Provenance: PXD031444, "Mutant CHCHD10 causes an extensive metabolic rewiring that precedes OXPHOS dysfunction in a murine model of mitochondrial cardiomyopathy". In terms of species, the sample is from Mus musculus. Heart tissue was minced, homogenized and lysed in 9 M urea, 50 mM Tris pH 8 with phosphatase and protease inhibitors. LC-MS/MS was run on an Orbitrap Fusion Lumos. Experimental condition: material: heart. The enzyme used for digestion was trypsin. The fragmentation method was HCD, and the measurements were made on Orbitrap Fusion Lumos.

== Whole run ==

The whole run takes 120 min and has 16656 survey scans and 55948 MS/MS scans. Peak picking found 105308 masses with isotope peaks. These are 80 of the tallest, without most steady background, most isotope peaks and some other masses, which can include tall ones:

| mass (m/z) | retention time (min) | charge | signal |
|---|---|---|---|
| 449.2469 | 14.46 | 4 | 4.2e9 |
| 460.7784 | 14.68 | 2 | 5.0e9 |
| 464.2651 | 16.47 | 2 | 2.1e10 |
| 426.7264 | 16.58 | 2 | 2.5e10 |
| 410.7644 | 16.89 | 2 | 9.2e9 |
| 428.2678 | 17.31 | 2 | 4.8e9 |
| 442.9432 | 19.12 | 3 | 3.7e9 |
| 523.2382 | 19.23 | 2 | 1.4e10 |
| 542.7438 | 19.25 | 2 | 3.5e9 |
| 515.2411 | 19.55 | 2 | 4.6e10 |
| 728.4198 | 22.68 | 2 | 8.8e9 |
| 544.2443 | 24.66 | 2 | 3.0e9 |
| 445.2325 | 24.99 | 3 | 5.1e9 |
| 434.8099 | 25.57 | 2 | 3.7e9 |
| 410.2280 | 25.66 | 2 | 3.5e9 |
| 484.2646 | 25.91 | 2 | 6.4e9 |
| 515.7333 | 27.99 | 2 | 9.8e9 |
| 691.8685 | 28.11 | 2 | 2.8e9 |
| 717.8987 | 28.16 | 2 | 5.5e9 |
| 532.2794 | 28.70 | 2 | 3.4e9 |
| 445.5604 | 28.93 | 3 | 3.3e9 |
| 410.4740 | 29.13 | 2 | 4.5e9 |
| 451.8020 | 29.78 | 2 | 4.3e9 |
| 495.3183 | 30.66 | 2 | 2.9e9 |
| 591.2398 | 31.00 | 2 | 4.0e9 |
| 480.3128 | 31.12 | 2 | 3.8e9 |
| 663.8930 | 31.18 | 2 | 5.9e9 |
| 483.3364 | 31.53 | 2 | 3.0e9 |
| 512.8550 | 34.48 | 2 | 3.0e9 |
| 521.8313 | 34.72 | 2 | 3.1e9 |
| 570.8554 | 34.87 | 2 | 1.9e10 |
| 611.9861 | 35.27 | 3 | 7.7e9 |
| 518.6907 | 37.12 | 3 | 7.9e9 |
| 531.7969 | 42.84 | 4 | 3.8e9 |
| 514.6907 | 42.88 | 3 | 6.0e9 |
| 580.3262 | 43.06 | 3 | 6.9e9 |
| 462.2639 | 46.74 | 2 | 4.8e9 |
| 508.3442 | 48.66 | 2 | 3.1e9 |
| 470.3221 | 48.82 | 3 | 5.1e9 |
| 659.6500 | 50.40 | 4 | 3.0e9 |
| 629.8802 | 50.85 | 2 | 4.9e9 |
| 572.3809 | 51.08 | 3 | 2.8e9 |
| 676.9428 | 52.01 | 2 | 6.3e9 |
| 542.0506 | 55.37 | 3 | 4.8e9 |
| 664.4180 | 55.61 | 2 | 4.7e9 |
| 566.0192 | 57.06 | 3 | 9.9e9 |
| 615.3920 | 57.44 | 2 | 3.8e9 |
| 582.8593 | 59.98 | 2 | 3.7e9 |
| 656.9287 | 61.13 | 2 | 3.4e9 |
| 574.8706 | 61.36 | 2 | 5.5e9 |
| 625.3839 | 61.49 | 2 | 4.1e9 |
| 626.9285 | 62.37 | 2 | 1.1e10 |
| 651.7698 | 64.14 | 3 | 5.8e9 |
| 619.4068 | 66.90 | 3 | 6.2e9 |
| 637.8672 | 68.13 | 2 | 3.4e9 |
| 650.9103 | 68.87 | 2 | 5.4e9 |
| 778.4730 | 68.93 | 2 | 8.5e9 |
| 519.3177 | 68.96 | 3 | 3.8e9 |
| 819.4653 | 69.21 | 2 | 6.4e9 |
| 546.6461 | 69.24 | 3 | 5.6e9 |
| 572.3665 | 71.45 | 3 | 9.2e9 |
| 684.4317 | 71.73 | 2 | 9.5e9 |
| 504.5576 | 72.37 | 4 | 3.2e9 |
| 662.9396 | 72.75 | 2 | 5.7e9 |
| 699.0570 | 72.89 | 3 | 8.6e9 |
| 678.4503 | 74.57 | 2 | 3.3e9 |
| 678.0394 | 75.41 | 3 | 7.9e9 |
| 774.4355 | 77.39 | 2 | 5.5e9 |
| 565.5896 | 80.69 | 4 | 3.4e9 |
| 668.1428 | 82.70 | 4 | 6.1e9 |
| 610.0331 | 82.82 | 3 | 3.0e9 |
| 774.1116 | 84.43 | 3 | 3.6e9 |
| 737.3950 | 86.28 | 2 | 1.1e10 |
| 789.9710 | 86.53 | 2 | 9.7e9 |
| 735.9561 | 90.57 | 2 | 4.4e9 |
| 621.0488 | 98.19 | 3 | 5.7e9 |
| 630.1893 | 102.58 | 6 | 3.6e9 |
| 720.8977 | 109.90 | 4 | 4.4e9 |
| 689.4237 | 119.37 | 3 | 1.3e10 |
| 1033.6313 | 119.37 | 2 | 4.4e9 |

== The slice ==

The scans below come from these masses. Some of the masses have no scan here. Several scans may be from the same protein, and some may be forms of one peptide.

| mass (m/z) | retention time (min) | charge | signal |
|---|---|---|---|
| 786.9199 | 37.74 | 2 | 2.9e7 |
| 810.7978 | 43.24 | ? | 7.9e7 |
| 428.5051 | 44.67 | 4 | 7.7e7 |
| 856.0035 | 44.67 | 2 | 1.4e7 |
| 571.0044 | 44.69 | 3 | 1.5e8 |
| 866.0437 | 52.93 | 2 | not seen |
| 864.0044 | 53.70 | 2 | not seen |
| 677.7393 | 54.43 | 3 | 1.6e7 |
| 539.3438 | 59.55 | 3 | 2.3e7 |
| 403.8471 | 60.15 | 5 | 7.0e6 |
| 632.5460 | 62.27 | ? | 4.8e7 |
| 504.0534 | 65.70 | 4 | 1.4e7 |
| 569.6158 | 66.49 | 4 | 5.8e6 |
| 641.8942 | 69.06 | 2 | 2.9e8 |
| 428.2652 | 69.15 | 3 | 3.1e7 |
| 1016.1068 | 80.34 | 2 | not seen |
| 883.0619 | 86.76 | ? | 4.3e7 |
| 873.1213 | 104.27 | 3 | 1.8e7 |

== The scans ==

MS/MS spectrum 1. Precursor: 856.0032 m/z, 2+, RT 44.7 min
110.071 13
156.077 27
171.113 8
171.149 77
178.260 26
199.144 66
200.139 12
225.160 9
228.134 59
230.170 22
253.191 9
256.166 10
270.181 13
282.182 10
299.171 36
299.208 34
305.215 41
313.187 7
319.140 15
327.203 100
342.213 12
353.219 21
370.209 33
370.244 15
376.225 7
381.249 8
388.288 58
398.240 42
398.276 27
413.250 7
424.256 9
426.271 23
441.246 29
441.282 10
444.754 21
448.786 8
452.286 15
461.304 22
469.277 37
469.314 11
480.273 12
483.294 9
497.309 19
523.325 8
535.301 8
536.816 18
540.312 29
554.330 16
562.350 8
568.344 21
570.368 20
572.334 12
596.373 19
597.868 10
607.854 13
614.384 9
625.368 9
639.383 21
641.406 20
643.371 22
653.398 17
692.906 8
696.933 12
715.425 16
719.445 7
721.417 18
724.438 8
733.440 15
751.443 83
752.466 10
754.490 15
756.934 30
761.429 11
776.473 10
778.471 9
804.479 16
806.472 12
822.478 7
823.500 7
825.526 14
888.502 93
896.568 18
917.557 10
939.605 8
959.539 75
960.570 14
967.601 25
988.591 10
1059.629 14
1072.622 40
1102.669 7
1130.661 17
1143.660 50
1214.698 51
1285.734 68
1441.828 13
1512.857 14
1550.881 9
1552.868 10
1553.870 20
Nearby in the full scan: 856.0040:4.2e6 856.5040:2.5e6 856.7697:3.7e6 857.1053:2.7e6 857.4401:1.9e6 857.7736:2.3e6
Interpreted peaks:
| m/z | ion |
|---|---|
| 156.08 | y(1) +H |
| 319.14 | y(2) +Y |
| 751.44 | y(3) +K[TMTpro] |
| 888.50 | y(4) +H |
| 959.54 | y(5) +A |
| 1072.62 | y(6) +L |
| 1143.66 | y(7) +A |
| 572.33 | y(7)(2+) |
| 1214.70 | y(8) +A |
| 607.85 | y(8)(2+) |
| 1285.73 | y(9) +A |
| 643.37 | y(9)(2+) |
| 692.91 | y(10)(2+) +V |
| 1441.83 | y(11) +G |
| 721.42 | y(11)(2+) |
| 1512.86 | y(12) +A |
| 756.93 | y(12)(2+) |
| 806.47 | y(13)(2+) +V |
| 199.14 | b(2) +VV |
| 270.18 | b(3) +A |
| 327.20 | b(4) +G |
| 426.27 | b(5) +V |
| 497.31 | b(6) +A |
| 568.34 | b(7) +A |
| 639.38 | b(8) +A |
| 752.47 | b(9) +L |
| 823.50 | b(10) +A |
| 960.57 | b(11) +H |
| 696.93 | b(12)(2+) +K[TMTpro] |
| 778.47 | b(13)(2+) +Y |
| 171.15 | a(2) |
| 299.21 | a(4) |
| 398.28 | a(5) |
| 469.31 | a(6) |
| 171.11 | internal VA |
| 228.13 | internal VAG |
| 256.17 | internal AAL |
| 299.17 | internal AGVA |
| 313.19 | internal VAAA |
| 570.37 | internal HK[TMTpro] |
| 596.37 | internal K[TMTpro]Y |
| 641.41 | internal AHK[TMTpro] |
| 754.49 | internal LAHK[TMTpro] |
| 110.07 | imm(H) |
| 305.22 | whole tag |
Rank 1: VVAGVAAALAHK[TMTpro]YH
P(correct): 99%
From: a variant or close relative of Hemoglobin subunit beta-1 (Hbb-b1, P02088)

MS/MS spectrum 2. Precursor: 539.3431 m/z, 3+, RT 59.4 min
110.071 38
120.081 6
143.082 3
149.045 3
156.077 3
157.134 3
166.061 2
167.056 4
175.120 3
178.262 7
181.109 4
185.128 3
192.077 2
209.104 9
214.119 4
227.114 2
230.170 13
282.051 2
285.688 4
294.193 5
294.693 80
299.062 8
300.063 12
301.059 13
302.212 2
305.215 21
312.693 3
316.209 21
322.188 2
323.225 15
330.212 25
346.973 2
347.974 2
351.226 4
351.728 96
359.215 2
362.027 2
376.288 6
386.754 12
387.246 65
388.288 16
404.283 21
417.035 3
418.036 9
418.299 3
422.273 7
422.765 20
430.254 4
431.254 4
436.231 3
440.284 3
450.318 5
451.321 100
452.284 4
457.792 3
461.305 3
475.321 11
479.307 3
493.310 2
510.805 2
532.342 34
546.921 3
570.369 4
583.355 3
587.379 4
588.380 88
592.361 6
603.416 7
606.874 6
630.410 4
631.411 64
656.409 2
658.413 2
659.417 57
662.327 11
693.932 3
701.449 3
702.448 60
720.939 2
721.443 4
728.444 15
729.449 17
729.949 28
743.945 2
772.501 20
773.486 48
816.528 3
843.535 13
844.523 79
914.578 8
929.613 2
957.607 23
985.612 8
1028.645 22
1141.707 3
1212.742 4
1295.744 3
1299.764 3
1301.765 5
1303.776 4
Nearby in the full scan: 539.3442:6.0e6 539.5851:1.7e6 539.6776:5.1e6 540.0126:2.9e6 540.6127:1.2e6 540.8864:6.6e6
Interpreted peaks:
| m/z | ion |
|---|---|
| 451.32 | y(1) +K[TMTpro] |
| 588.38 | y(2) +H |
| 294.69 | y(2)(2+) |
| 659.42 | y(3) +A |
| 330.21 | y(3)(2+) |
| 772.50 | y(4) +L |
| 386.75 | y(4)(2+) |
| 843.54 | y(5) +A |
| 422.27 | y(5)(2+) |
| 914.58 | y(6) +A |
| 457.79 | y(6)(2+) |
| 985.61 | y(7) +A |
| 493.31 | y(7)(2+) |
| 1141.71 | y(9) +GV |
| 1212.74 | y(10) +A |
| 606.87 | y(10)(2+) |
| 404.28 | b(1) +[TMTpro]-V |
| 475.32 | b(2) +A |
| 532.34 | b(3) +G |
| 631.41 | b(4) +V |
| 702.45 | b(5) +A |
| 773.49 | b(6) +A |
| 844.52 | b(7) +A |
| 957.61 | b(8) +L |
| 1028.65 | b(9) +A |
| 583.36 | b(10)(2+) +H |
| 570.37 | y(2)-18 |
| 376.29 | a(1) |
| 603.42 | a(4) |
| 816.53 | a(7) |
| 929.61 | a(8) |
| 143.08 | internal AA |
| 157.13 | internal AL-28 |
| 181.11 | internal AH-28 |
| 185.13 | internal AL |
| 209.10 | internal AH |
| 214.12 | internal AAA |
| 322.19 | internal LAH |
| 110.07 | imm(H) |
| 305.22 | whole tag |
Rank 1: [TMTpro]-VAGVAAALAHK[TMTpro]
P(correct): 99%
From: a variant or close relative of Hemoglobin subunit beta-1 (Hbb-b1, P02088)

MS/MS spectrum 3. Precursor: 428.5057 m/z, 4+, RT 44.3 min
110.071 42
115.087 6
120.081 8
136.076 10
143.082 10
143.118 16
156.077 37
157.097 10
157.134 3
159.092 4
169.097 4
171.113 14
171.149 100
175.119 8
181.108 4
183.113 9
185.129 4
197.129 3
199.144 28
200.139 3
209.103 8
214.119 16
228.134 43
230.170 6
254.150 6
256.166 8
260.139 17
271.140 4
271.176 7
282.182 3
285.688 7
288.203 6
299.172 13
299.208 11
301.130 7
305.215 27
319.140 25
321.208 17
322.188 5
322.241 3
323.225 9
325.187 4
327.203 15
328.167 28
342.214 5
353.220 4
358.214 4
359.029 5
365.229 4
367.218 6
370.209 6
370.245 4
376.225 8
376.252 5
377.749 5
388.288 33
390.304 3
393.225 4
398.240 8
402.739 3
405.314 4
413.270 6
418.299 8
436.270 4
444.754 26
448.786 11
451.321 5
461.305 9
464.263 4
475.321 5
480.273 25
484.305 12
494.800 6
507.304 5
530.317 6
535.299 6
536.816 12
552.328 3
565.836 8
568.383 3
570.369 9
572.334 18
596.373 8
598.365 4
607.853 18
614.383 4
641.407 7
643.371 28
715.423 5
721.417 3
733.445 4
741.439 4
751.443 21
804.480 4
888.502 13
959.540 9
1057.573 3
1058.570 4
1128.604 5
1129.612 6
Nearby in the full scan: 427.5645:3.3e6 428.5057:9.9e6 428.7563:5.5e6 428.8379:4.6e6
Same neutral mass as scan 1, at another charge and at about the same time. The peaks in common include that scan's y(2), y(3), y(4), y(5), y(7)(2+), y(8)(2+), y(9)(2+) and y(11)(2+).
Interpreted peaks:
| m/z | ion |
|---|---|
| 156.08 | y(1) +H |
| 319.14 | y(2) +Y |
| 751.44 | y(3) +K[TMTpro] |
| 376.23 | y(3)(2+) |
| 888.50 | y(4) +H |
| 444.75 | y(4)(2+) |
| 959.54 | y(5) +A |
| 480.27 | y(5)(2+) |
| 536.82 | y(6)(2+) +L |
| 358.21 | y(6)(3+) |
| 572.33 | y(7)(2+) +A |
| 607.85 | y(8)(2+) +A |
| 643.37 | y(9)(2+) +A |
| 721.42 | y(11)(2+) +GV |
| 199.14 | b(2) +VV |
| 327.20 | b(4) +AG |
| 301.13 | y(2)-18 |
| 171.15 | a(2) |
| 299.21 | a(4) |
| 115.09 | internal AA-28 |
| 143.08 | internal AA |
| 143.12 | internal VA-28 |
| 157.10 | internal GV |
| 157.13 | internal AL-28 |
| 171.11 | internal VA |
| 181.11 | internal AH-28 |
| 185.13 | internal AL |
| 209.10 | internal AH |
| 214.12 | internal AAA |
| 228.13 | internal VAG |
| 256.17 | internal AAL |
| 299.17 | internal AGVA |
| 322.19 | internal LAH |
| 393.23 | internal ALAH |
| 570.37 | internal HK[TMTpro] |
| 596.37 | internal K[TMTpro]Y |
| 641.41 | internal AHK[TMTpro] |
| 110.07 | imm(H) |
| 136.08 | imm(Y) |
| 305.22 | whole tag |
Rank 1: VVAGVAAALAHK[TMTpro]YH
P(correct): 99%
From: a variant or close relative of Hemoglobin subunit beta-1 (Hbb-b1, P02088)

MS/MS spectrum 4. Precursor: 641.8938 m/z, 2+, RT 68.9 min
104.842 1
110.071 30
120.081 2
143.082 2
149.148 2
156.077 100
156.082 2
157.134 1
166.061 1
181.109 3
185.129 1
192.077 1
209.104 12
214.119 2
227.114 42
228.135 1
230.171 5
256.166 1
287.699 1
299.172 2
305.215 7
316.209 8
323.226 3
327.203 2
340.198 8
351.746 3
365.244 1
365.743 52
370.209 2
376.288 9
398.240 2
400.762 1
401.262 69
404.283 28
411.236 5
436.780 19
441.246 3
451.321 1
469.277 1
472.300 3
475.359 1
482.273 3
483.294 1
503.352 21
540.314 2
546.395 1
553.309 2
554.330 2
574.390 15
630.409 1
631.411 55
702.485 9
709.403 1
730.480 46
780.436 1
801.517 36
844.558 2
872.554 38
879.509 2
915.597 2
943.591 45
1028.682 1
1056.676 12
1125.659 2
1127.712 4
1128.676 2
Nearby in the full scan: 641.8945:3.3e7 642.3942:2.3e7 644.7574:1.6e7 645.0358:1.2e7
Interpreted peaks:
| m/z | ion |
|---|---|
| 156.08 | y(1) +H |
| 227.11 | y(2) +A |
| 340.20 | y(3) +L |
| 411.24 | y(4) +A |
| 482.27 | y(5) +A |
| 553.31 | y(6) +A |
| 709.40 | y(8) +GV |
| 780.44 | y(9) +A |
| 879.51 | y(10) +V |
| 404.28 | b(1) +[TMTpro]-V |
| 503.35 | b(2) +V |
| 574.39 | b(3) +A |
| 631.41 | b(4) +G |
| 730.48 | b(5) +V |
| 801.52 | b(6) +A |
| 872.55 | b(7) +A |
| 943.59 | b(8) +A |
| 1056.68 | b(9) +L |
| 1127.71 | b(10) +A |
| 209.10 | y(2)-18 |
| 376.29 | a(1) |
| 475.36 | a(2) |
| 546.40 | a(3) |
| 702.49 | a(5) |
| 844.56 | a(7) |
| 915.60 | a(8) |
| 1028.68 | a(9) |
| 143.08 | internal AA |
| 157.13 | internal AL-28 |
| 185.13 | internal AL |
| 214.12 | internal AAA |
| 228.14 | internal VAG |
| 256.17 | internal AAL |
| 299.17 | internal AGVA |
| 327.20 | internal VAGV |
| 110.07 | imm(H) |
| 305.22 | whole tag |
Rank 1: [TMTpro]-VVAGVAAALAH
P(correct): 99%
From: a variant or close relative of Hemoglobin subunit beta-1 (Hbb-b1, P02088)

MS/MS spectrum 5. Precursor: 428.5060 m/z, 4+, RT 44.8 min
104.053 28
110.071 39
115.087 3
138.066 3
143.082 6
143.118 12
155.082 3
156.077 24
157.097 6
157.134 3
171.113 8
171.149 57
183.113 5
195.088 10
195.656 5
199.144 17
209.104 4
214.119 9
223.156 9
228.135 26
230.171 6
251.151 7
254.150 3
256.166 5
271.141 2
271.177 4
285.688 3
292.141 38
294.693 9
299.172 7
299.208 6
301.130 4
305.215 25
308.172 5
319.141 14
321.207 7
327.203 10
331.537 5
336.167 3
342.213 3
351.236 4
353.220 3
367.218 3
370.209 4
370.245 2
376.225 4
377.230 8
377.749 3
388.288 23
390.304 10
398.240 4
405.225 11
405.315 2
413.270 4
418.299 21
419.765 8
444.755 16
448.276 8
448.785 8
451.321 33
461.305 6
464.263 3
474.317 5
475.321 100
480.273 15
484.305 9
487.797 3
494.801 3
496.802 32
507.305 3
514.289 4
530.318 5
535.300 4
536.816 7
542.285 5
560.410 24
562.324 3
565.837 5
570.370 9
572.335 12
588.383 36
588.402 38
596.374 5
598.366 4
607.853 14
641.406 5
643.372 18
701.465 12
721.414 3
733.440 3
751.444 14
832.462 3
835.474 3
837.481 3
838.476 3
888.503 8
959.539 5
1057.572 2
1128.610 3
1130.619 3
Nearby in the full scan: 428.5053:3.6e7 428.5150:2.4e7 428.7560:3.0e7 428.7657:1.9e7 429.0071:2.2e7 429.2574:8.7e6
Same precursor as scan 3. Shared peaks include that scan's y(4)(2+), y(5), y(5)(2+), y(6)(2+), y(7)(2+), y(8)(2+), y(9)(2+) and y(11)(2+).
Interpreted peaks:
| m/z | ion |
|---|---|
| 156.08 | y(1) +H |
| 319.14 | y(2) +Y |
| 751.44 | y(3) +K[TMTpro] |
| 376.23 | y(3)(2+) |
| 251.15 | y(3)(3+) |
| 888.50 | y(4) +H |
| 444.76 | y(4)(2+) |
| 959.54 | y(5) +A |
| 480.27 | y(5)(2+) |
| 536.82 | y(6)(2+) +L |
| 572.34 | y(7)(2+) +A |
| 607.85 | y(8)(2+) +A |
| 643.37 | y(9)(2+) +A |
| 721.41 | y(11)(2+) +GV |
| 199.14 | b(2) +VV |
| 327.20 | b(4) +AG |
| 138.07 | y(1)-18 |
| 301.13 | y(2)-18 |
| 171.15 | a(2) |
| 299.21 | a(4) |
| 214.12 | internal AAA |
| 228.14 | internal VAG |
| 256.17 | internal AAL |
| 299.17 | internal AGVA |
| 641.41 | internal AHK[TMTpro] |
| 110.07 | imm(H) |
| 305.22 | whole tag |
Rank 1: VVAGVAAALAHK[TMTpro]YH
P(correct): 99%
From: a variant or close relative of Hemoglobin subunit beta-1 (Hbb-b1, P02088)

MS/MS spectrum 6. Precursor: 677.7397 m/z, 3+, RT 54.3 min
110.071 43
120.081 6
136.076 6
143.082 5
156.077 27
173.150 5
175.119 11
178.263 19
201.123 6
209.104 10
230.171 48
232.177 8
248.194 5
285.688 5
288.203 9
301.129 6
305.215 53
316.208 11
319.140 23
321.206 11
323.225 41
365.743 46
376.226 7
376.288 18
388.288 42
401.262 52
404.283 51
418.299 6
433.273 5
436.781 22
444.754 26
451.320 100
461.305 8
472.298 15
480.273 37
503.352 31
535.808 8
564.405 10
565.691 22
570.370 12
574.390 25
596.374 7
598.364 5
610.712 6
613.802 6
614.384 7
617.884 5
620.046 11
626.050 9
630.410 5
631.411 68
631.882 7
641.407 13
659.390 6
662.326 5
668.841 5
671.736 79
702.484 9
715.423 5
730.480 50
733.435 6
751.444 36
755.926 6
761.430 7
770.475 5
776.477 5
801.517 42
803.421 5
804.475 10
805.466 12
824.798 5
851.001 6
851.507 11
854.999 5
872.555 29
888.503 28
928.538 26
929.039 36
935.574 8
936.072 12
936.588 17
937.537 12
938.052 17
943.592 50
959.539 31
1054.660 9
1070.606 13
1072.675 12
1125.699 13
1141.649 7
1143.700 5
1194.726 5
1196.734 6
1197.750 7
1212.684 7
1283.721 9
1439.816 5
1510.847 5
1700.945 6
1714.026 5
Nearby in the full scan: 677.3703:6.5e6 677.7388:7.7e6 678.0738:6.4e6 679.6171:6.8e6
Interpreted peaks:
| m/z | ion |
|---|---|
| 156.08 | y(1) +H |
| 319.14 | y(2) +Y |
| 751.44 | y(3) +K[TMTpro] |
| 376.23 | y(3)(2+) |
| 888.50 | y(4) +H |
| 444.75 | y(4)(2+) |
| 404.28 | b(1) +[TMTpro]-V |
| 503.35 | b(2) +V |
| 574.39 | b(3) +A |
| 631.41 | b(4) +G |
| 730.48 | b(5) +V |
| 801.52 | b(6) +A |
| 1143.70 | b(10) |
| 301.13 | y(2)-18 |
| 733.44 | y(3)-18 |
| 1212.68 | y(8)-18 |
| 1283.72 | y(9)-18 |
| 1439.82 | y(11)-18 |
| 1510.85 | y(12)-18 |
| 755.93 | y(12)-18(2+) |
| 805.47 | y(13)-18(2+) |
| 1125.70 | b(10)-18 |
| 631.88 | b(11)-18(2+) |
| 376.29 | a(1) |
| 702.48 | a(5) |
| 671.74 | parent-18(3+) |
| 110.07 | imm(H) |
| 136.08 | imm(Y) |
| 305.22 | whole tag |
Rank 1: [TMTpro]-VVAGVATALGHK[TMTpro]YH
P(correct): 75%
Other candidates: [TMTpro]-VVAGVAATLGHK[TMTpro]YH (confidence 20%)
The order of two neighbouring residues is in doubt.
From: a variant or close relative of Hemoglobin subunit beta-1 (Hbb-b1, P02088), if the peptide is right

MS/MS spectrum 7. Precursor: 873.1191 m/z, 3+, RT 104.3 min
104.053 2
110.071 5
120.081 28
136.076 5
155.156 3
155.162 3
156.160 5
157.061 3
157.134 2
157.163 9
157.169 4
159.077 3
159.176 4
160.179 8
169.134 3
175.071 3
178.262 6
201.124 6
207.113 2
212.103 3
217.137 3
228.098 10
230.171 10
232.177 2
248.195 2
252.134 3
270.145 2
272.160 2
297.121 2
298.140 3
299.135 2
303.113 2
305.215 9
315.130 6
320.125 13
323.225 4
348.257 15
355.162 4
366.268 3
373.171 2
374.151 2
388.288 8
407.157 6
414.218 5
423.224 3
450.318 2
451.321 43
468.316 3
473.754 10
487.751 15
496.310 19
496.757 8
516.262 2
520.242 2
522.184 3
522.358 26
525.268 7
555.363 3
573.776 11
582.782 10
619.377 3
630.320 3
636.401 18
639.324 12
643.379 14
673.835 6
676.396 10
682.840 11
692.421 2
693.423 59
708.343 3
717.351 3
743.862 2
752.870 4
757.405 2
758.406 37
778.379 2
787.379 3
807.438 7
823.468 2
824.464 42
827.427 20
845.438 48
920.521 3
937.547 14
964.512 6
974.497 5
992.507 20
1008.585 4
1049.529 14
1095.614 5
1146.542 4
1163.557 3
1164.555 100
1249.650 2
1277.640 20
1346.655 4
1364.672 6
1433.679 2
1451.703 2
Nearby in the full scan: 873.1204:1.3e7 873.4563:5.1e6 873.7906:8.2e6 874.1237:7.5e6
Interpreted peaks:
| m/z | ion |
|---|---|
| 451.32 | y(1) +K[TMTpro] |
| 522.36 | y(2) +A |
| 636.40 | y(3) +N |
| 693.42 | y(4) +G |
| 824.46 | y(5) +M |
| 937.55 | y(6) +I |
| 1008.59 | y(7) +A |
| 1095.61 | y(8) +S |
| 619.38 | y(3)-17 |
| 676.40 | y(4)-17 |
| 807.44 | y(5)-17 |
| 920.52 | y(6)-17 |
| 272.16 | internal SAI |
| 303.11 | internal MGN |
| 320.13 | internal FGD |
| 374.15 | internal MGNA |
| 407.16 | internal DSFG |
| 104.05 | imm(M) |
| 120.08 | imm(F) |
| 136.08 | imm(Y) |
| 305.22 | whole tag |
Rank 1: [TMTpro]-YFDSFGDLP[Oxidation]SASAIMGNAK[TMTpro] isolated at M+2
P(correct): 90%
From: a variant or close relative of Hemoglobin subunit beta-1 (Hbb-b1, P02088)

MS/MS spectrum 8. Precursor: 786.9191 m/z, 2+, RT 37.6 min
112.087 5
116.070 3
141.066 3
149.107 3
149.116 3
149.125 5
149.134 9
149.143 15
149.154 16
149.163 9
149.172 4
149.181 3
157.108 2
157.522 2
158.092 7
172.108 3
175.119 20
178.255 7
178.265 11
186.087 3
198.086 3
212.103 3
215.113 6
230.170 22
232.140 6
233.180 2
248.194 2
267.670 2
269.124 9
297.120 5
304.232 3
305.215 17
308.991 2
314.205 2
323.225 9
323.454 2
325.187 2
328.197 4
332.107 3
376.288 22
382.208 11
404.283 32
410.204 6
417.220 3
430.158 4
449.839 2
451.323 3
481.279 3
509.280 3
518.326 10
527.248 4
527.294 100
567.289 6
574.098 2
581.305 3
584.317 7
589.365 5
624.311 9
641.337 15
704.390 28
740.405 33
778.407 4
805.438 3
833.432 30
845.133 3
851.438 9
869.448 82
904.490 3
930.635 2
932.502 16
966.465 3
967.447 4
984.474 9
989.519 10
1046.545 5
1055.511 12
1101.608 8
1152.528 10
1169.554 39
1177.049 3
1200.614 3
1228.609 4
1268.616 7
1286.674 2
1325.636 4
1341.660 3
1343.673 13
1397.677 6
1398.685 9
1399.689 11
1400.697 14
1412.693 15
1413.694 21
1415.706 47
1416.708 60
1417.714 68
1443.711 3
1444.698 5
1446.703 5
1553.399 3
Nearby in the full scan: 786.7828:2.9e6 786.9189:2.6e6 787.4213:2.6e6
Interpreted peaks:
| m/z | ion |
|---|---|
| 175.12 | y(1) +R |
| 232.14 | y(2) +G |
| 527.29 | y(5) +E[Dehydrated]AL |
| 584.32 | y(6) +G |
| 641.34 | y(7) +G |
| 740.41 | y(8) +V |
| 869.45 | y(9) +E |
| 984.47 | y(10) +D |
| 1055.51 | y(11) +A |
| 1169.55 | y(12) +N |
| 404.28 | b(1) +[TMTpro]-V |
| 518.33 | b(2) +N |
| 589.37 | b(3) +A |
| 704.39 | b(4) +D |
| 833.43 | b(5) +E |
| 932.50 | b(6) +V |
| 989.52 | b(7) +G |
| 1046.55 | b(8) +G |
| 1228.61 | b(10) +E[Dehydrated]A |
| 157.11 | y(1)-18 |
| 158.09 | y(1)-17 |
| 215.11 | y(2)-17 |
| 328.20 | y(3)-17 |
| 509.28 | y(5)-18 |
| 567.29 | y(6)-17 |
| 624.31 | y(7)-17 |
| 851.44 | y(9)-18 |
| 966.47 | y(10)-18 |
| 967.45 | y(10)-17 |
| 1152.53 | y(12)-17 |
| 376.29 | a(1) |
| 805.44 | a(5) |
| 1200.61 | a(10) |
| 778.41 | parent-17(2+) |
| 186.09 | internal NA |
| 297.12 | internal GGE[Dehydrated]A |
| 430.16 | internal NADE |
| 112.09 | imm(R-17) |
| 305.22 | whole tag |
Rank 1: [TMTpro]-VNADEVGGE[Dehydrated]ALGR
P(correct): 90%
From: a variant or close relative of Hemoglobin subunit beta-1 (Hbb-b1, P02088)

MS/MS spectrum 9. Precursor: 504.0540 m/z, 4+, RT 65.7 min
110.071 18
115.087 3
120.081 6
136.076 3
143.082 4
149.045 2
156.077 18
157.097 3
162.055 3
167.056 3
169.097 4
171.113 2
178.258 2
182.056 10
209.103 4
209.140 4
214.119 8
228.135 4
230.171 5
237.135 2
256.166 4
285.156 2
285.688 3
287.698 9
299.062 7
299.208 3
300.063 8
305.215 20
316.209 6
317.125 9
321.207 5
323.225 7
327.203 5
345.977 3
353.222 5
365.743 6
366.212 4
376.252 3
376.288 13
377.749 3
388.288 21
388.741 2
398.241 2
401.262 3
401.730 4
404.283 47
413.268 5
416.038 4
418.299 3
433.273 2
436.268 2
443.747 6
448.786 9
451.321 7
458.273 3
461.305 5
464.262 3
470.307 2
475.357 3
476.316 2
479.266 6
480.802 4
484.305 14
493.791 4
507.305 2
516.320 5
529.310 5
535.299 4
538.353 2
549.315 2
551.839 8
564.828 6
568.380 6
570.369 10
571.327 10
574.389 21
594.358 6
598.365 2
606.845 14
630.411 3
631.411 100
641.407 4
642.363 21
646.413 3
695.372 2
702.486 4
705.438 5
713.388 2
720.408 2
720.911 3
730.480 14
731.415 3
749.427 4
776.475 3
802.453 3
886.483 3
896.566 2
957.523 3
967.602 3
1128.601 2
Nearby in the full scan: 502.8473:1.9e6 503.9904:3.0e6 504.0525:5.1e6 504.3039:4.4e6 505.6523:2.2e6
Interpreted peaks:
| m/z | ion |
|---|---|
| 156.08 | y(1) +H |
| 606.85 | y(8)(2+) |
| 642.36 | y(9)(2+) +A |
| 720.41 | y(11)(2+) +GV |
| 404.28 | b(1) +[TMTpro]-V |
| 574.39 | b(3) +VA |
| 631.41 | b(4) +G |
| 730.48 | b(5) +V |
| 376.29 | a(1) |
| 475.36 | a(2) |
| 702.49 | a(5) |
| 228.14 | internal VAG |
| 327.20 | internal VAGV |
| 110.07 | imm(H) |
| 136.08 | imm(Y) |
| 305.22 | whole tag |
| 720.91 | y(11)(2+) M+1 |
Rank 1: [TMTpro]-VVAGVAT[Dehydrated]ALGHK[TMTpro]YH
P(correct): 30%
From: a variant or close relative of Hemoglobin subunit beta-1 (Hbb-b1, P02088), if the peptide is right

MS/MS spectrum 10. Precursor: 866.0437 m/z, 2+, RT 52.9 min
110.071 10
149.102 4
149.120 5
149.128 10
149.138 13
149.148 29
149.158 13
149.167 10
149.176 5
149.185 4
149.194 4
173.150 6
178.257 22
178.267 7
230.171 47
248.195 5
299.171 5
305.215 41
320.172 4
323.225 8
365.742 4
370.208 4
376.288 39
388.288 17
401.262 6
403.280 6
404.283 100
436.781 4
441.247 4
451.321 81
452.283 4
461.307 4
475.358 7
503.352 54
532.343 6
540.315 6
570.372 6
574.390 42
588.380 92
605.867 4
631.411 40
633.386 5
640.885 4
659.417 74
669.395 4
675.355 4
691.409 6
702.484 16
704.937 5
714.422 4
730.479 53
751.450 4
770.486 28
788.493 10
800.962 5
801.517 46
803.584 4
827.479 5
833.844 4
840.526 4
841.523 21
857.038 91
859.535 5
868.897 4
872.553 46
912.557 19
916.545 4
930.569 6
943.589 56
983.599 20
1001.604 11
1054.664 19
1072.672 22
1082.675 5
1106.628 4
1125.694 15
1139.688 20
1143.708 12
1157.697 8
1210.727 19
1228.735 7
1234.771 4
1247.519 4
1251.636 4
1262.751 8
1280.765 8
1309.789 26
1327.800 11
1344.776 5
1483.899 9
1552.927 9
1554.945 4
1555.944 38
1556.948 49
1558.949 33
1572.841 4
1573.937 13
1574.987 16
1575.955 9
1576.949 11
Interpreted peaks:
| m/z | ion |
|---|---|
| 451.32 | y(1) +K[TMTpro] |
| 588.38 | y(2) +H |
| 859.54 | y(5) +TLG |
| 930.57 | y(6) +A |
| 1001.60 | y(7) +A |
| 1157.70 | y(9) +GV |
| 1228.74 | y(10) +A |
| 1327.80 | y(11) +V |
| 404.28 | b(1) +[TMTpro]-V |
| 503.35 | b(2) +V |
| 574.39 | b(3) +A |
| 631.41 | b(4) +G |
| 730.48 | b(5) +V |
| 801.52 | b(6) +A |
| 872.55 | b(7) +A |
| 1143.71 | b(10) +TLG |
| 1280.77 | b(11) +H |
| 640.89 | b(11)(2+) |
| 570.37 | y(2)-18 |
| 841.52 | y(5)-18 |
| 912.56 | y(6)-18 |
| 983.60 | y(7)-18 |
| 1082.68 | y(8)-18 |
| 1139.69 | y(9)-18 |
| 1210.73 | y(10)-18 |
| 605.87 | y(10)-18(2+) |
| 1309.79 | y(11)-18 |
| 1125.69 | b(10)-18 |
| 1262.75 | b(11)-18 |
| 376.29 | a(1) |
| 475.36 | a(2) |
| 702.48 | a(5) |
| 857.04 | parent-18(2+) |
| 299.17 | internal AGVA |
| 110.07 | imm(H) |
| 305.22 | whole tag |
Rank 1: [TMTpro]-VVAGVAATLGHK[TMTpro]
P(correct): 40%
Other candidates: [TMTpro]-VVAGVATALGHK[TMTpro] (confidence 35%)
The order of two neighbouring residues is in doubt.

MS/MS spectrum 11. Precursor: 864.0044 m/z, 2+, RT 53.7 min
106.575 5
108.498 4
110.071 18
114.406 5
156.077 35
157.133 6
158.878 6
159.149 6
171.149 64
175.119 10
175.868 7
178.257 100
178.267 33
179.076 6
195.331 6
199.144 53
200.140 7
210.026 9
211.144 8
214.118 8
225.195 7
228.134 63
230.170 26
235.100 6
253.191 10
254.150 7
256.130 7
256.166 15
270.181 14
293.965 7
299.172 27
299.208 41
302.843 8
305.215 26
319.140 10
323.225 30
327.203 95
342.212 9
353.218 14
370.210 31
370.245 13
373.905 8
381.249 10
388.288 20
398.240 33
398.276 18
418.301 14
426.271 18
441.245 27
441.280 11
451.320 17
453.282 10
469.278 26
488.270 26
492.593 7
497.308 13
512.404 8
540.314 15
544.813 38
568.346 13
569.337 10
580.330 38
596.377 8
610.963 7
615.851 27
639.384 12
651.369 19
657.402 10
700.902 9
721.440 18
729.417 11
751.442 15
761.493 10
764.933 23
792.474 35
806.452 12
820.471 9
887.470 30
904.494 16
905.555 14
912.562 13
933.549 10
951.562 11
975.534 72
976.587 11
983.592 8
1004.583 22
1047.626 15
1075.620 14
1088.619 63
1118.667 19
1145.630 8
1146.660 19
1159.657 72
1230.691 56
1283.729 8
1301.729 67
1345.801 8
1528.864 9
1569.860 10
Interpreted peaks:
| m/z | ion |
|---|---|
| 156.08 | y(1) +H |
| 319.14 | y(2) +Y |
| 751.44 | y(3) +K[TMTpro] |
| 1230.69 | y(8) |
| 615.85 | y(8)(2+) |
| 1301.73 | y(9) +A |
| 651.37 | y(9)(2+) |
| 700.90 | y(10)(2+) +V |
| 729.42 | y(11)(2+) +G |
| 1528.86 | y(12) +A |
| 764.93 | y(12)(2+) |
| 199.14 | b(2) +VV |
| 270.18 | b(3) +A |
| 327.20 | b(4) +G |
| 426.27 | b(5) +V |
| 497.31 | b(6) +A |
| 1283.73 | y(9)-18 |
| 171.15 | a(2) |
| 299.21 | a(4) |
| 398.28 | a(5) |
| 228.13 | internal VAG |
| 299.17 | internal AGVA |
| 110.07 | imm(H) |
| 305.22 | whole tag |
Rank 1: VVAGVATALGHK[TMTpro]YH
P(correct): 65%
Other candidates: VVAGVAATLGHK[TMTpro]YH (confidence 35%)
The order of two neighbouring residues is in doubt.
From: a variant or close relative of Hemoglobin subunit beta-1 (Hbb-b1, P02088), if the peptide is right

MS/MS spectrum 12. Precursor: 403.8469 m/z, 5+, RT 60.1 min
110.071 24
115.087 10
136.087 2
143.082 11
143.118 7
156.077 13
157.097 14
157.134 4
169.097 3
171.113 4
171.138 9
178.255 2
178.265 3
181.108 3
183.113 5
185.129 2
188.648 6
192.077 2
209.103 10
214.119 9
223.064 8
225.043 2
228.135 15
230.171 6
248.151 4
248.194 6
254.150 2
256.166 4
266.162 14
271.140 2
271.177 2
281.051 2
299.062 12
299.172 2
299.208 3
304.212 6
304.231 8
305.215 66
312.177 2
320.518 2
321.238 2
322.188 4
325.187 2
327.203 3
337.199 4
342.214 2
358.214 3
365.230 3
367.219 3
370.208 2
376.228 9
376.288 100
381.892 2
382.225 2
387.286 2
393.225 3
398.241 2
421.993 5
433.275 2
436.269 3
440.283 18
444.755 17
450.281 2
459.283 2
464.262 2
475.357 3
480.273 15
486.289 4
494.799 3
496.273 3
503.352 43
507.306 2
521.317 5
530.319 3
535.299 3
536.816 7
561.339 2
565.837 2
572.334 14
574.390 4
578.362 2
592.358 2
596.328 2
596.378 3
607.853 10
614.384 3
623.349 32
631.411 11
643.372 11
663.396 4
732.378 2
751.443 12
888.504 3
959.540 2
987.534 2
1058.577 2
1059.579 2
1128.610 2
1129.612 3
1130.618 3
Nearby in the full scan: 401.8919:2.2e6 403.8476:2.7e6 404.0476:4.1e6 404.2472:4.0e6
Against scan 5, this peptide measures about 304.20 Da heavier. Recurring here: scan 5's y(4), y(4)(2+), y(5), y(5)(2+), y(6)(2+), y(7)(2+), y(8)(2+) and y(9)(2+). Moved by the same mass: scan 5's b(2) to 503.35, b(4) to 631.41.
Interpreted peaks:
| m/z | ion |
|---|---|
| 156.08 | y(1) +H |
| 751.44 | y(3) +K[TMTpro]Y |
| 376.23 | y(3)(2+) |
| 888.50 | y(4) +H |
| 444.76 | y(4)(2+) |
| 959.54 | y(5) +A |
| 480.27 | y(5)(2+) |
| 320.52 | y(5)(3+) |
| 536.82 | y(6)(2+) +L |
| 358.21 | y(6)(3+) |
| 572.33 | y(7)(2+) +A |
| 381.89 | y(7)(3+) |
| 607.85 | y(8)(2+) +A |
| 643.37 | y(9)(2+) +A |
| 503.35 | b(2) +[TMTpro]-VV |
| 574.39 | b(3) +A |
| 631.41 | b(4) +G |
| 376.29 | a(1) |
| 475.36 | a(2) |
| 115.09 | internal AA-28 |
| 143.08 | internal AA |
| 143.12 | internal VA-28 |
| 157.10 | internal GV |
| 157.13 | internal AL-28 |
| 171.11 | internal VA |
| 181.11 | internal AH-28 |
| 185.13 | internal AL |
| 209.10 | internal AH |
| 214.12 | internal AAA |
| 228.14 | internal VAG |
| 256.17 | internal AAL |
| 299.17 | internal AGVA |
| 322.19 | internal LAH |
| 327.20 | internal VAGV |
| 393.23 | internal ALAH |
| 596.38 | internal K[TMTpro]Y |
| 110.07 | imm(H) |
| 305.22 | whole tag |
| 382.23 | y(7)(3+) M+1 |
Rank 1: [TMTpro]-VVAGVAAALAHK[TMTpro]YH
P(correct): 99%
From: a variant or close relative of Hemoglobin subunit beta-1 (Hbb-b1, P02088)

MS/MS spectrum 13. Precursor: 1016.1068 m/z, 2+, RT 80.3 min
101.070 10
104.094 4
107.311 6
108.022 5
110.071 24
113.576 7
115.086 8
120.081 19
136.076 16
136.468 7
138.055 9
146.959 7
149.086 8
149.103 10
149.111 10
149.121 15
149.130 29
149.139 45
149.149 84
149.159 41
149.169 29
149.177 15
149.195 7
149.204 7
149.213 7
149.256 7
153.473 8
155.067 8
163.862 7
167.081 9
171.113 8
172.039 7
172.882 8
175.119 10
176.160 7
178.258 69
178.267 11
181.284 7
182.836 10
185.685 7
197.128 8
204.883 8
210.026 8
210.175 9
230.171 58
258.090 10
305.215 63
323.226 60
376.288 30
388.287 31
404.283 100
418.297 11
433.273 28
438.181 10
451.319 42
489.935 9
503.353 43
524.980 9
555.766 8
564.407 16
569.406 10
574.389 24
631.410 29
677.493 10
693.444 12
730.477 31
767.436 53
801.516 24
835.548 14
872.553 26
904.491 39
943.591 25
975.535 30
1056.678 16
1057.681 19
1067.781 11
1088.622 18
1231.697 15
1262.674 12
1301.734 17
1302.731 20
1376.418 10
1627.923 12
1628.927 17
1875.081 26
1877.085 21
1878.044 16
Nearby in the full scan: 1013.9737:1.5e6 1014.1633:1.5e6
Compared with scan 12, this peptide measures about 16.00 Da heavier. The peaks in common include scan 12's b(2), b(3) and b(4). Moved by the same mass: scan 12's y(3) to 767.44, y(4) to 904.49, y(5) to 975.54.
Interpreted peaks:
| m/z | ion |
|---|---|
| 767.44 | y(3) +K[TMTpro]YH[Oxidation] |
| 904.49 | y(4) +H |
| 975.54 | y(5) +A |
| 1088.62 | y(6) +L |
| 1301.73 | y(9) +AAA |
| 1627.92 | y(13) |
| 404.28 | b(1) +[TMTpro]-V |
| 503.35 | b(2) +V |
| 574.39 | b(3) +A |
| 631.41 | b(4) +G |
| 730.48 | b(5) +V |
| 801.52 | b(6) +A |
| 872.55 | b(7) +A |
| 943.59 | b(8) +A |
| 1056.68 | b(9) +L |
| 376.29 | a(1) |
| 110.07 | imm(H) |
| 136.08 | imm(Y) |
| 305.22 | whole tag |
| 1057.68 | b(9) M+1 |
| 1302.73 | y(9) M+1 |
| 1628.93 | y(13) M+1 |
Rank 1: [TMTpro]-VVAGVAAALAHK[TMTpro]YH[Oxidation]
P(correct): 65%
Other candidates: [TMTpro]-VVAGVAAALAH[Oxidation]K[TMTpro]YH (confidence 5%)
These differ only in where the modification sits.
From: a variant or close relative of Hemoglobin subunit beta-1 (Hbb-b1, P02088), if the peptide is right

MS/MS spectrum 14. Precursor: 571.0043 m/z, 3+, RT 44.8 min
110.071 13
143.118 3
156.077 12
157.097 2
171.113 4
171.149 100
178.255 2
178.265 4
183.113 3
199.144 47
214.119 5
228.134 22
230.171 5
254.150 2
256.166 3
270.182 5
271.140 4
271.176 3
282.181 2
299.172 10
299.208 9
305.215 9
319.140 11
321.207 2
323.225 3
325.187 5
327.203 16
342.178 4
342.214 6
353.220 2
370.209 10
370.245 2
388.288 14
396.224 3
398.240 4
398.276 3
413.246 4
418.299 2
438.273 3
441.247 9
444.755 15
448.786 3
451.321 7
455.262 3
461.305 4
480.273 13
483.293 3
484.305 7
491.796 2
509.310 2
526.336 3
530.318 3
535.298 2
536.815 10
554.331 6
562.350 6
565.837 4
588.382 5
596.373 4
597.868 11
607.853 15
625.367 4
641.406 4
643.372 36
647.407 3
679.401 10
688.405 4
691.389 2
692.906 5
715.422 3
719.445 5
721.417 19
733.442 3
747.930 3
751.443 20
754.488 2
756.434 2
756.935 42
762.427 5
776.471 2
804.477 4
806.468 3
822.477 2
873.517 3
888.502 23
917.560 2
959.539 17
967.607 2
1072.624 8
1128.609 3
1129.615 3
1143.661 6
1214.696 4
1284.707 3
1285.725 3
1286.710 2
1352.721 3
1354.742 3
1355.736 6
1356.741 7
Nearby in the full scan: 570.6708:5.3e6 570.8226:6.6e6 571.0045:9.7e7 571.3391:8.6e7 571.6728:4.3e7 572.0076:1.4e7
The same neutral mass as scan 1, at another charge and at about the same time. Recurring here: scan 1's y(8), y(8)(2+), y(9), y(9)(2+), y(10)(2+), y(11)(2+), y(12)(2+) and y(13)(2+).
Interpreted peaks:
| m/z | ion |
|---|---|
| 156.08 | y(1) +H |
| 319.14 | y(2) +Y |
| 751.44 | y(3) +K[TMTpro] |
| 888.50 | y(4) +H |
| 444.76 | y(4)(2+) |
| 959.54 | y(5) +A |
| 480.27 | y(5)(2+) |
| 1072.62 | y(6) +L |
| 536.82 | y(6)(2+) |
| 1143.66 | y(7) +A |
| 1214.70 | y(8) +A |
| 607.85 | y(8)(2+) |
| 1285.73 | y(9) +A |
| 643.37 | y(9)(2+) |
| 692.91 | y(10)(2+) +V |
| 721.42 | y(11)(2+) +G |
| 756.94 | y(12)(2+) +A |
| 806.47 | y(13)(2+) +V |
| 199.14 | b(2) +VV |
| 270.18 | b(3) +A |
| 327.20 | b(4) +G |
| 171.15 | a(2) |
| 299.21 | a(4) |
| 143.12 | internal VA-28 |
| 157.10 | internal GV |
| 171.11 | internal VA |
| 214.12 | internal AAA |
| 228.13 | internal VAG |
| 256.17 | internal AAL |
| 299.17 | internal AGVA |
| 596.37 | internal K[TMTpro]Y |
| 641.41 | internal AHK[TMTpro] |
| 754.49 | internal LAHK[TMTpro] |
| 110.07 | imm(H) |
| 305.22 | whole tag |
Rank 1: VVAGVAAALAHK[TMTpro]YH
P(correct): 99%
From: a variant or close relative of Hemoglobin subunit beta-1 (Hbb-b1, P02088)

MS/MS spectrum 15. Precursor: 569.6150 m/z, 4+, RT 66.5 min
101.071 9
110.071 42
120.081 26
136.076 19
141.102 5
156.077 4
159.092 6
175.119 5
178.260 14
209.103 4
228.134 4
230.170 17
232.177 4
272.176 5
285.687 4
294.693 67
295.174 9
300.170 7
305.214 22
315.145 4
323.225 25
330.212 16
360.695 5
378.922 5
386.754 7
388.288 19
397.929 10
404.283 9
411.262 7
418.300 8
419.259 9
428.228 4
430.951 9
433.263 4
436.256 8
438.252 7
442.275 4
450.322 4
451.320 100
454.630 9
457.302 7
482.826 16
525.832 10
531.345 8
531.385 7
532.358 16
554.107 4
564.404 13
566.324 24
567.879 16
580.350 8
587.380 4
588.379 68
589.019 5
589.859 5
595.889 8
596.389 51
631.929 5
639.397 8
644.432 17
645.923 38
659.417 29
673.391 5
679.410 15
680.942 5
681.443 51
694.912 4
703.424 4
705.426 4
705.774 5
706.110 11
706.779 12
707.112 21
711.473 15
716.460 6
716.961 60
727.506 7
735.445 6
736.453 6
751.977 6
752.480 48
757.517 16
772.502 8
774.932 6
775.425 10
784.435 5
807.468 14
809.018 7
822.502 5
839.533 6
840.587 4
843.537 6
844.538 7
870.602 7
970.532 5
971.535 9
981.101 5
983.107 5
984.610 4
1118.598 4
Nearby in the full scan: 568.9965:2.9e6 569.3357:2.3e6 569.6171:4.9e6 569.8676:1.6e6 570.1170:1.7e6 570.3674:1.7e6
Compared with scan 2, this peptide measures about 659.42 Da heavier. The peaks in common include that scan's y(1), y(2), y(2)(2+), y(3), y(3)(2+), y(4), y(4)(2+) and y(5).
Interpreted peaks:
| m/z | ion |
|---|---|
| 451.32 | y(1) +K[TMTpro] |
| 588.38 | y(2) +H |
| 294.69 | y(2)(2+) |
| 659.42 | y(3) +A |
| 330.21 | y(3)(2+) |
| 772.50 | y(4) +L |
| 386.75 | y(4)(2+) |
| 843.54 | y(5) +A |
| 482.83 | b(3)(2+) +[TMTpro]-QK[TMTpro]V |
| 532.36 | b(4)(2+) +V |
| 567.88 | b(5)(2+) +A |
| 596.39 | b(6)(2+) +G |
| 645.92 | b(7)(2+) +V |
| 681.44 | b(8)(2+) +A |
| 716.96 | b(9)(2+) +A |
| 752.48 | b(10)(2+) +A |
| 809.02 | b(11)(2+) +L |
| 844.54 | b(12)(2+) +A |
| 587.38 | b(6)-18(2+) |
| 209.10 | internal AH |
| 228.13 | internal VAG |
| 101.07 | imm(Q) |
| 110.07 | imm(H) |
| 305.21 | whole tag |
Rank 1: [TMTpro]-QK[TMTpro]VVAGVAAALAHK[TMTpro]
P(correct): 99%
From: a variant or close relative of Hemoglobin subunit beta-1 (Hbb-b1, P02088)

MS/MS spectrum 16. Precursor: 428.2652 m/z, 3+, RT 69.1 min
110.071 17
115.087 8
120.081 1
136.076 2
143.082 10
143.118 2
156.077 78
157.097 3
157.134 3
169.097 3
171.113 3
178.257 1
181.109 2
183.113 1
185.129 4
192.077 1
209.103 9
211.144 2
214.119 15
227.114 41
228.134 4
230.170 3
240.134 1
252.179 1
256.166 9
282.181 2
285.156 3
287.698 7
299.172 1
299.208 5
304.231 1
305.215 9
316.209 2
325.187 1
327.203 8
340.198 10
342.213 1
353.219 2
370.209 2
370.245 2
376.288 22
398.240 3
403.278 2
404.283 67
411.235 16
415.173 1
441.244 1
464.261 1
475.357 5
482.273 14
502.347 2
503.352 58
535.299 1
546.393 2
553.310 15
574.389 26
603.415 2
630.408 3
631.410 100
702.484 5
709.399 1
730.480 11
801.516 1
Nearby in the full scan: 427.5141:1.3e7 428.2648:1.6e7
Same neutral mass as scan 4, at another charge and at about the same time. Shared peaks include that scan's b(6), y(1), y(2), y(3), y(4), y(5), y(6) and y(8).
Interpreted peaks:
| m/z | ion |
|---|---|
| 156.08 | y(1) +H |
| 227.11 | y(2) +A |
| 340.20 | y(3) +L |
| 411.24 | y(4) +A |
| 482.27 | y(5) +A |
| 553.31 | y(6) +A |
| 709.40 | y(8) +GV |
| 404.28 | b(1) +[TMTpro]-V |
| 503.35 | b(2) +V |
| 574.39 | b(3) +A |
| 631.41 | b(4) +G |
| 730.48 | b(5) +V |
| 801.52 | b(6) +A |
| 209.10 | y(2)-18 |
| 376.29 | a(1) |
| 475.36 | a(2) |
| 546.39 | a(3) |
| 603.42 | a(4) |
| 702.48 | a(5) |
| 115.09 | internal AA-28 |
| 143.08 | internal AA |
| 143.12 | internal VA-28 |
| 157.10 | internal GV |
| 157.13 | internal AL-28 |
| 171.11 | internal VA |
| 185.13 | internal AL |
| 214.12 | internal AAA |
| 228.13 | internal VAG |
| 256.17 | internal AAL |
| 299.17 | internal AGVA |
| 327.20 | internal VAGV |
| 110.07 | imm(H) |
| 305.22 | whole tag |
Rank 1: [TMTpro]-VVAGVAAALAH
P(correct): 99%
From: a variant or close relative of Hemoglobin subunit beta-1 (Hbb-b1, P02088)

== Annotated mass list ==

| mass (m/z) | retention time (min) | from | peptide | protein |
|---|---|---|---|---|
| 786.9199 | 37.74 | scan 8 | [TMTpro]-VNADEVGGE[Dehydrated]ALGR | a variant or close relative of Hbb-b1 |
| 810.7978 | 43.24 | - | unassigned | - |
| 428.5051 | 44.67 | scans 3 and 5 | VVAGVAAALAHK[TMTpro]YH | a variant or close relative of Hbb-b1 |
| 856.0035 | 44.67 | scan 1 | VVAGVAAALAHK[TMTpro]YH | a variant or close relative of Hbb-b1 |
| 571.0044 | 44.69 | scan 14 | VVAGVAAALAHK[TMTpro]YH | a variant or close relative of Hbb-b1 |
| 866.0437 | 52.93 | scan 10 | [TMTpro]-VVAGVAATLGHK[TMTpro] (only a guess) | - |
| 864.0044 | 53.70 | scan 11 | VVAGVATALGHK[TMTpro]YH (uncertain) | a variant or close relative of Hbb-b1, if the peptide is right |
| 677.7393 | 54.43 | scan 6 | [TMTpro]-VVAGVATALGHK[TMTpro]YH (uncertain) | a variant or close relative of Hbb-b1, if the peptide is right |
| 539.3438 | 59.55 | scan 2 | [TMTpro]-VAGVAAALAHK[TMTpro] | a variant or close relative of Hbb-b1 |
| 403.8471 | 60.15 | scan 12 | [TMTpro]-VVAGVAAALAHK[TMTpro]YH | a variant or close relative of Hbb-b1 |
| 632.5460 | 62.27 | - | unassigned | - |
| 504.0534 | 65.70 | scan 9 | [TMTpro]-VVAGVAT[Dehydrated]ALGHK[TMTpro]YH (only a guess) | a variant or close relative of Hbb-b1, if the peptide is right |
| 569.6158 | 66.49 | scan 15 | [TMTpro]-QK[TMTpro]VVAGVAAALAHK[TMTpro] | a variant or close relative of Hbb-b1 |
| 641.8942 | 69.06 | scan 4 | [TMTpro]-VVAGVAAALAH | a variant or close relative of Hbb-b1 |
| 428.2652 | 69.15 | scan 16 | [TMTpro]-VVAGVAAALAH | a variant or close relative of Hbb-b1 |
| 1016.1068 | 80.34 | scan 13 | [TMTpro]-VVAGVAAALAHK[TMTpro]YH[Oxidation] (uncertain) | a variant or close relative of Hbb-b1, if the peptide is right |
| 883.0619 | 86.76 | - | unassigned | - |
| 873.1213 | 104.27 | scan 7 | [TMTpro]-YFDSFGDLP[Oxidation]SASAIMGNAK[TMTpro] isolated at M+2 | a variant or close relative of Hbb-b1 |

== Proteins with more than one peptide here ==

- Scans 1, 2, 3, 4, 5, 7, 8, 12, 14, 15 and 16: 6 peptides of Hemoglobin subunit beta-1 (Hbb-b1, P02088) or of its close relatives. Scans 6, 9, 11 and 13 may belong here too.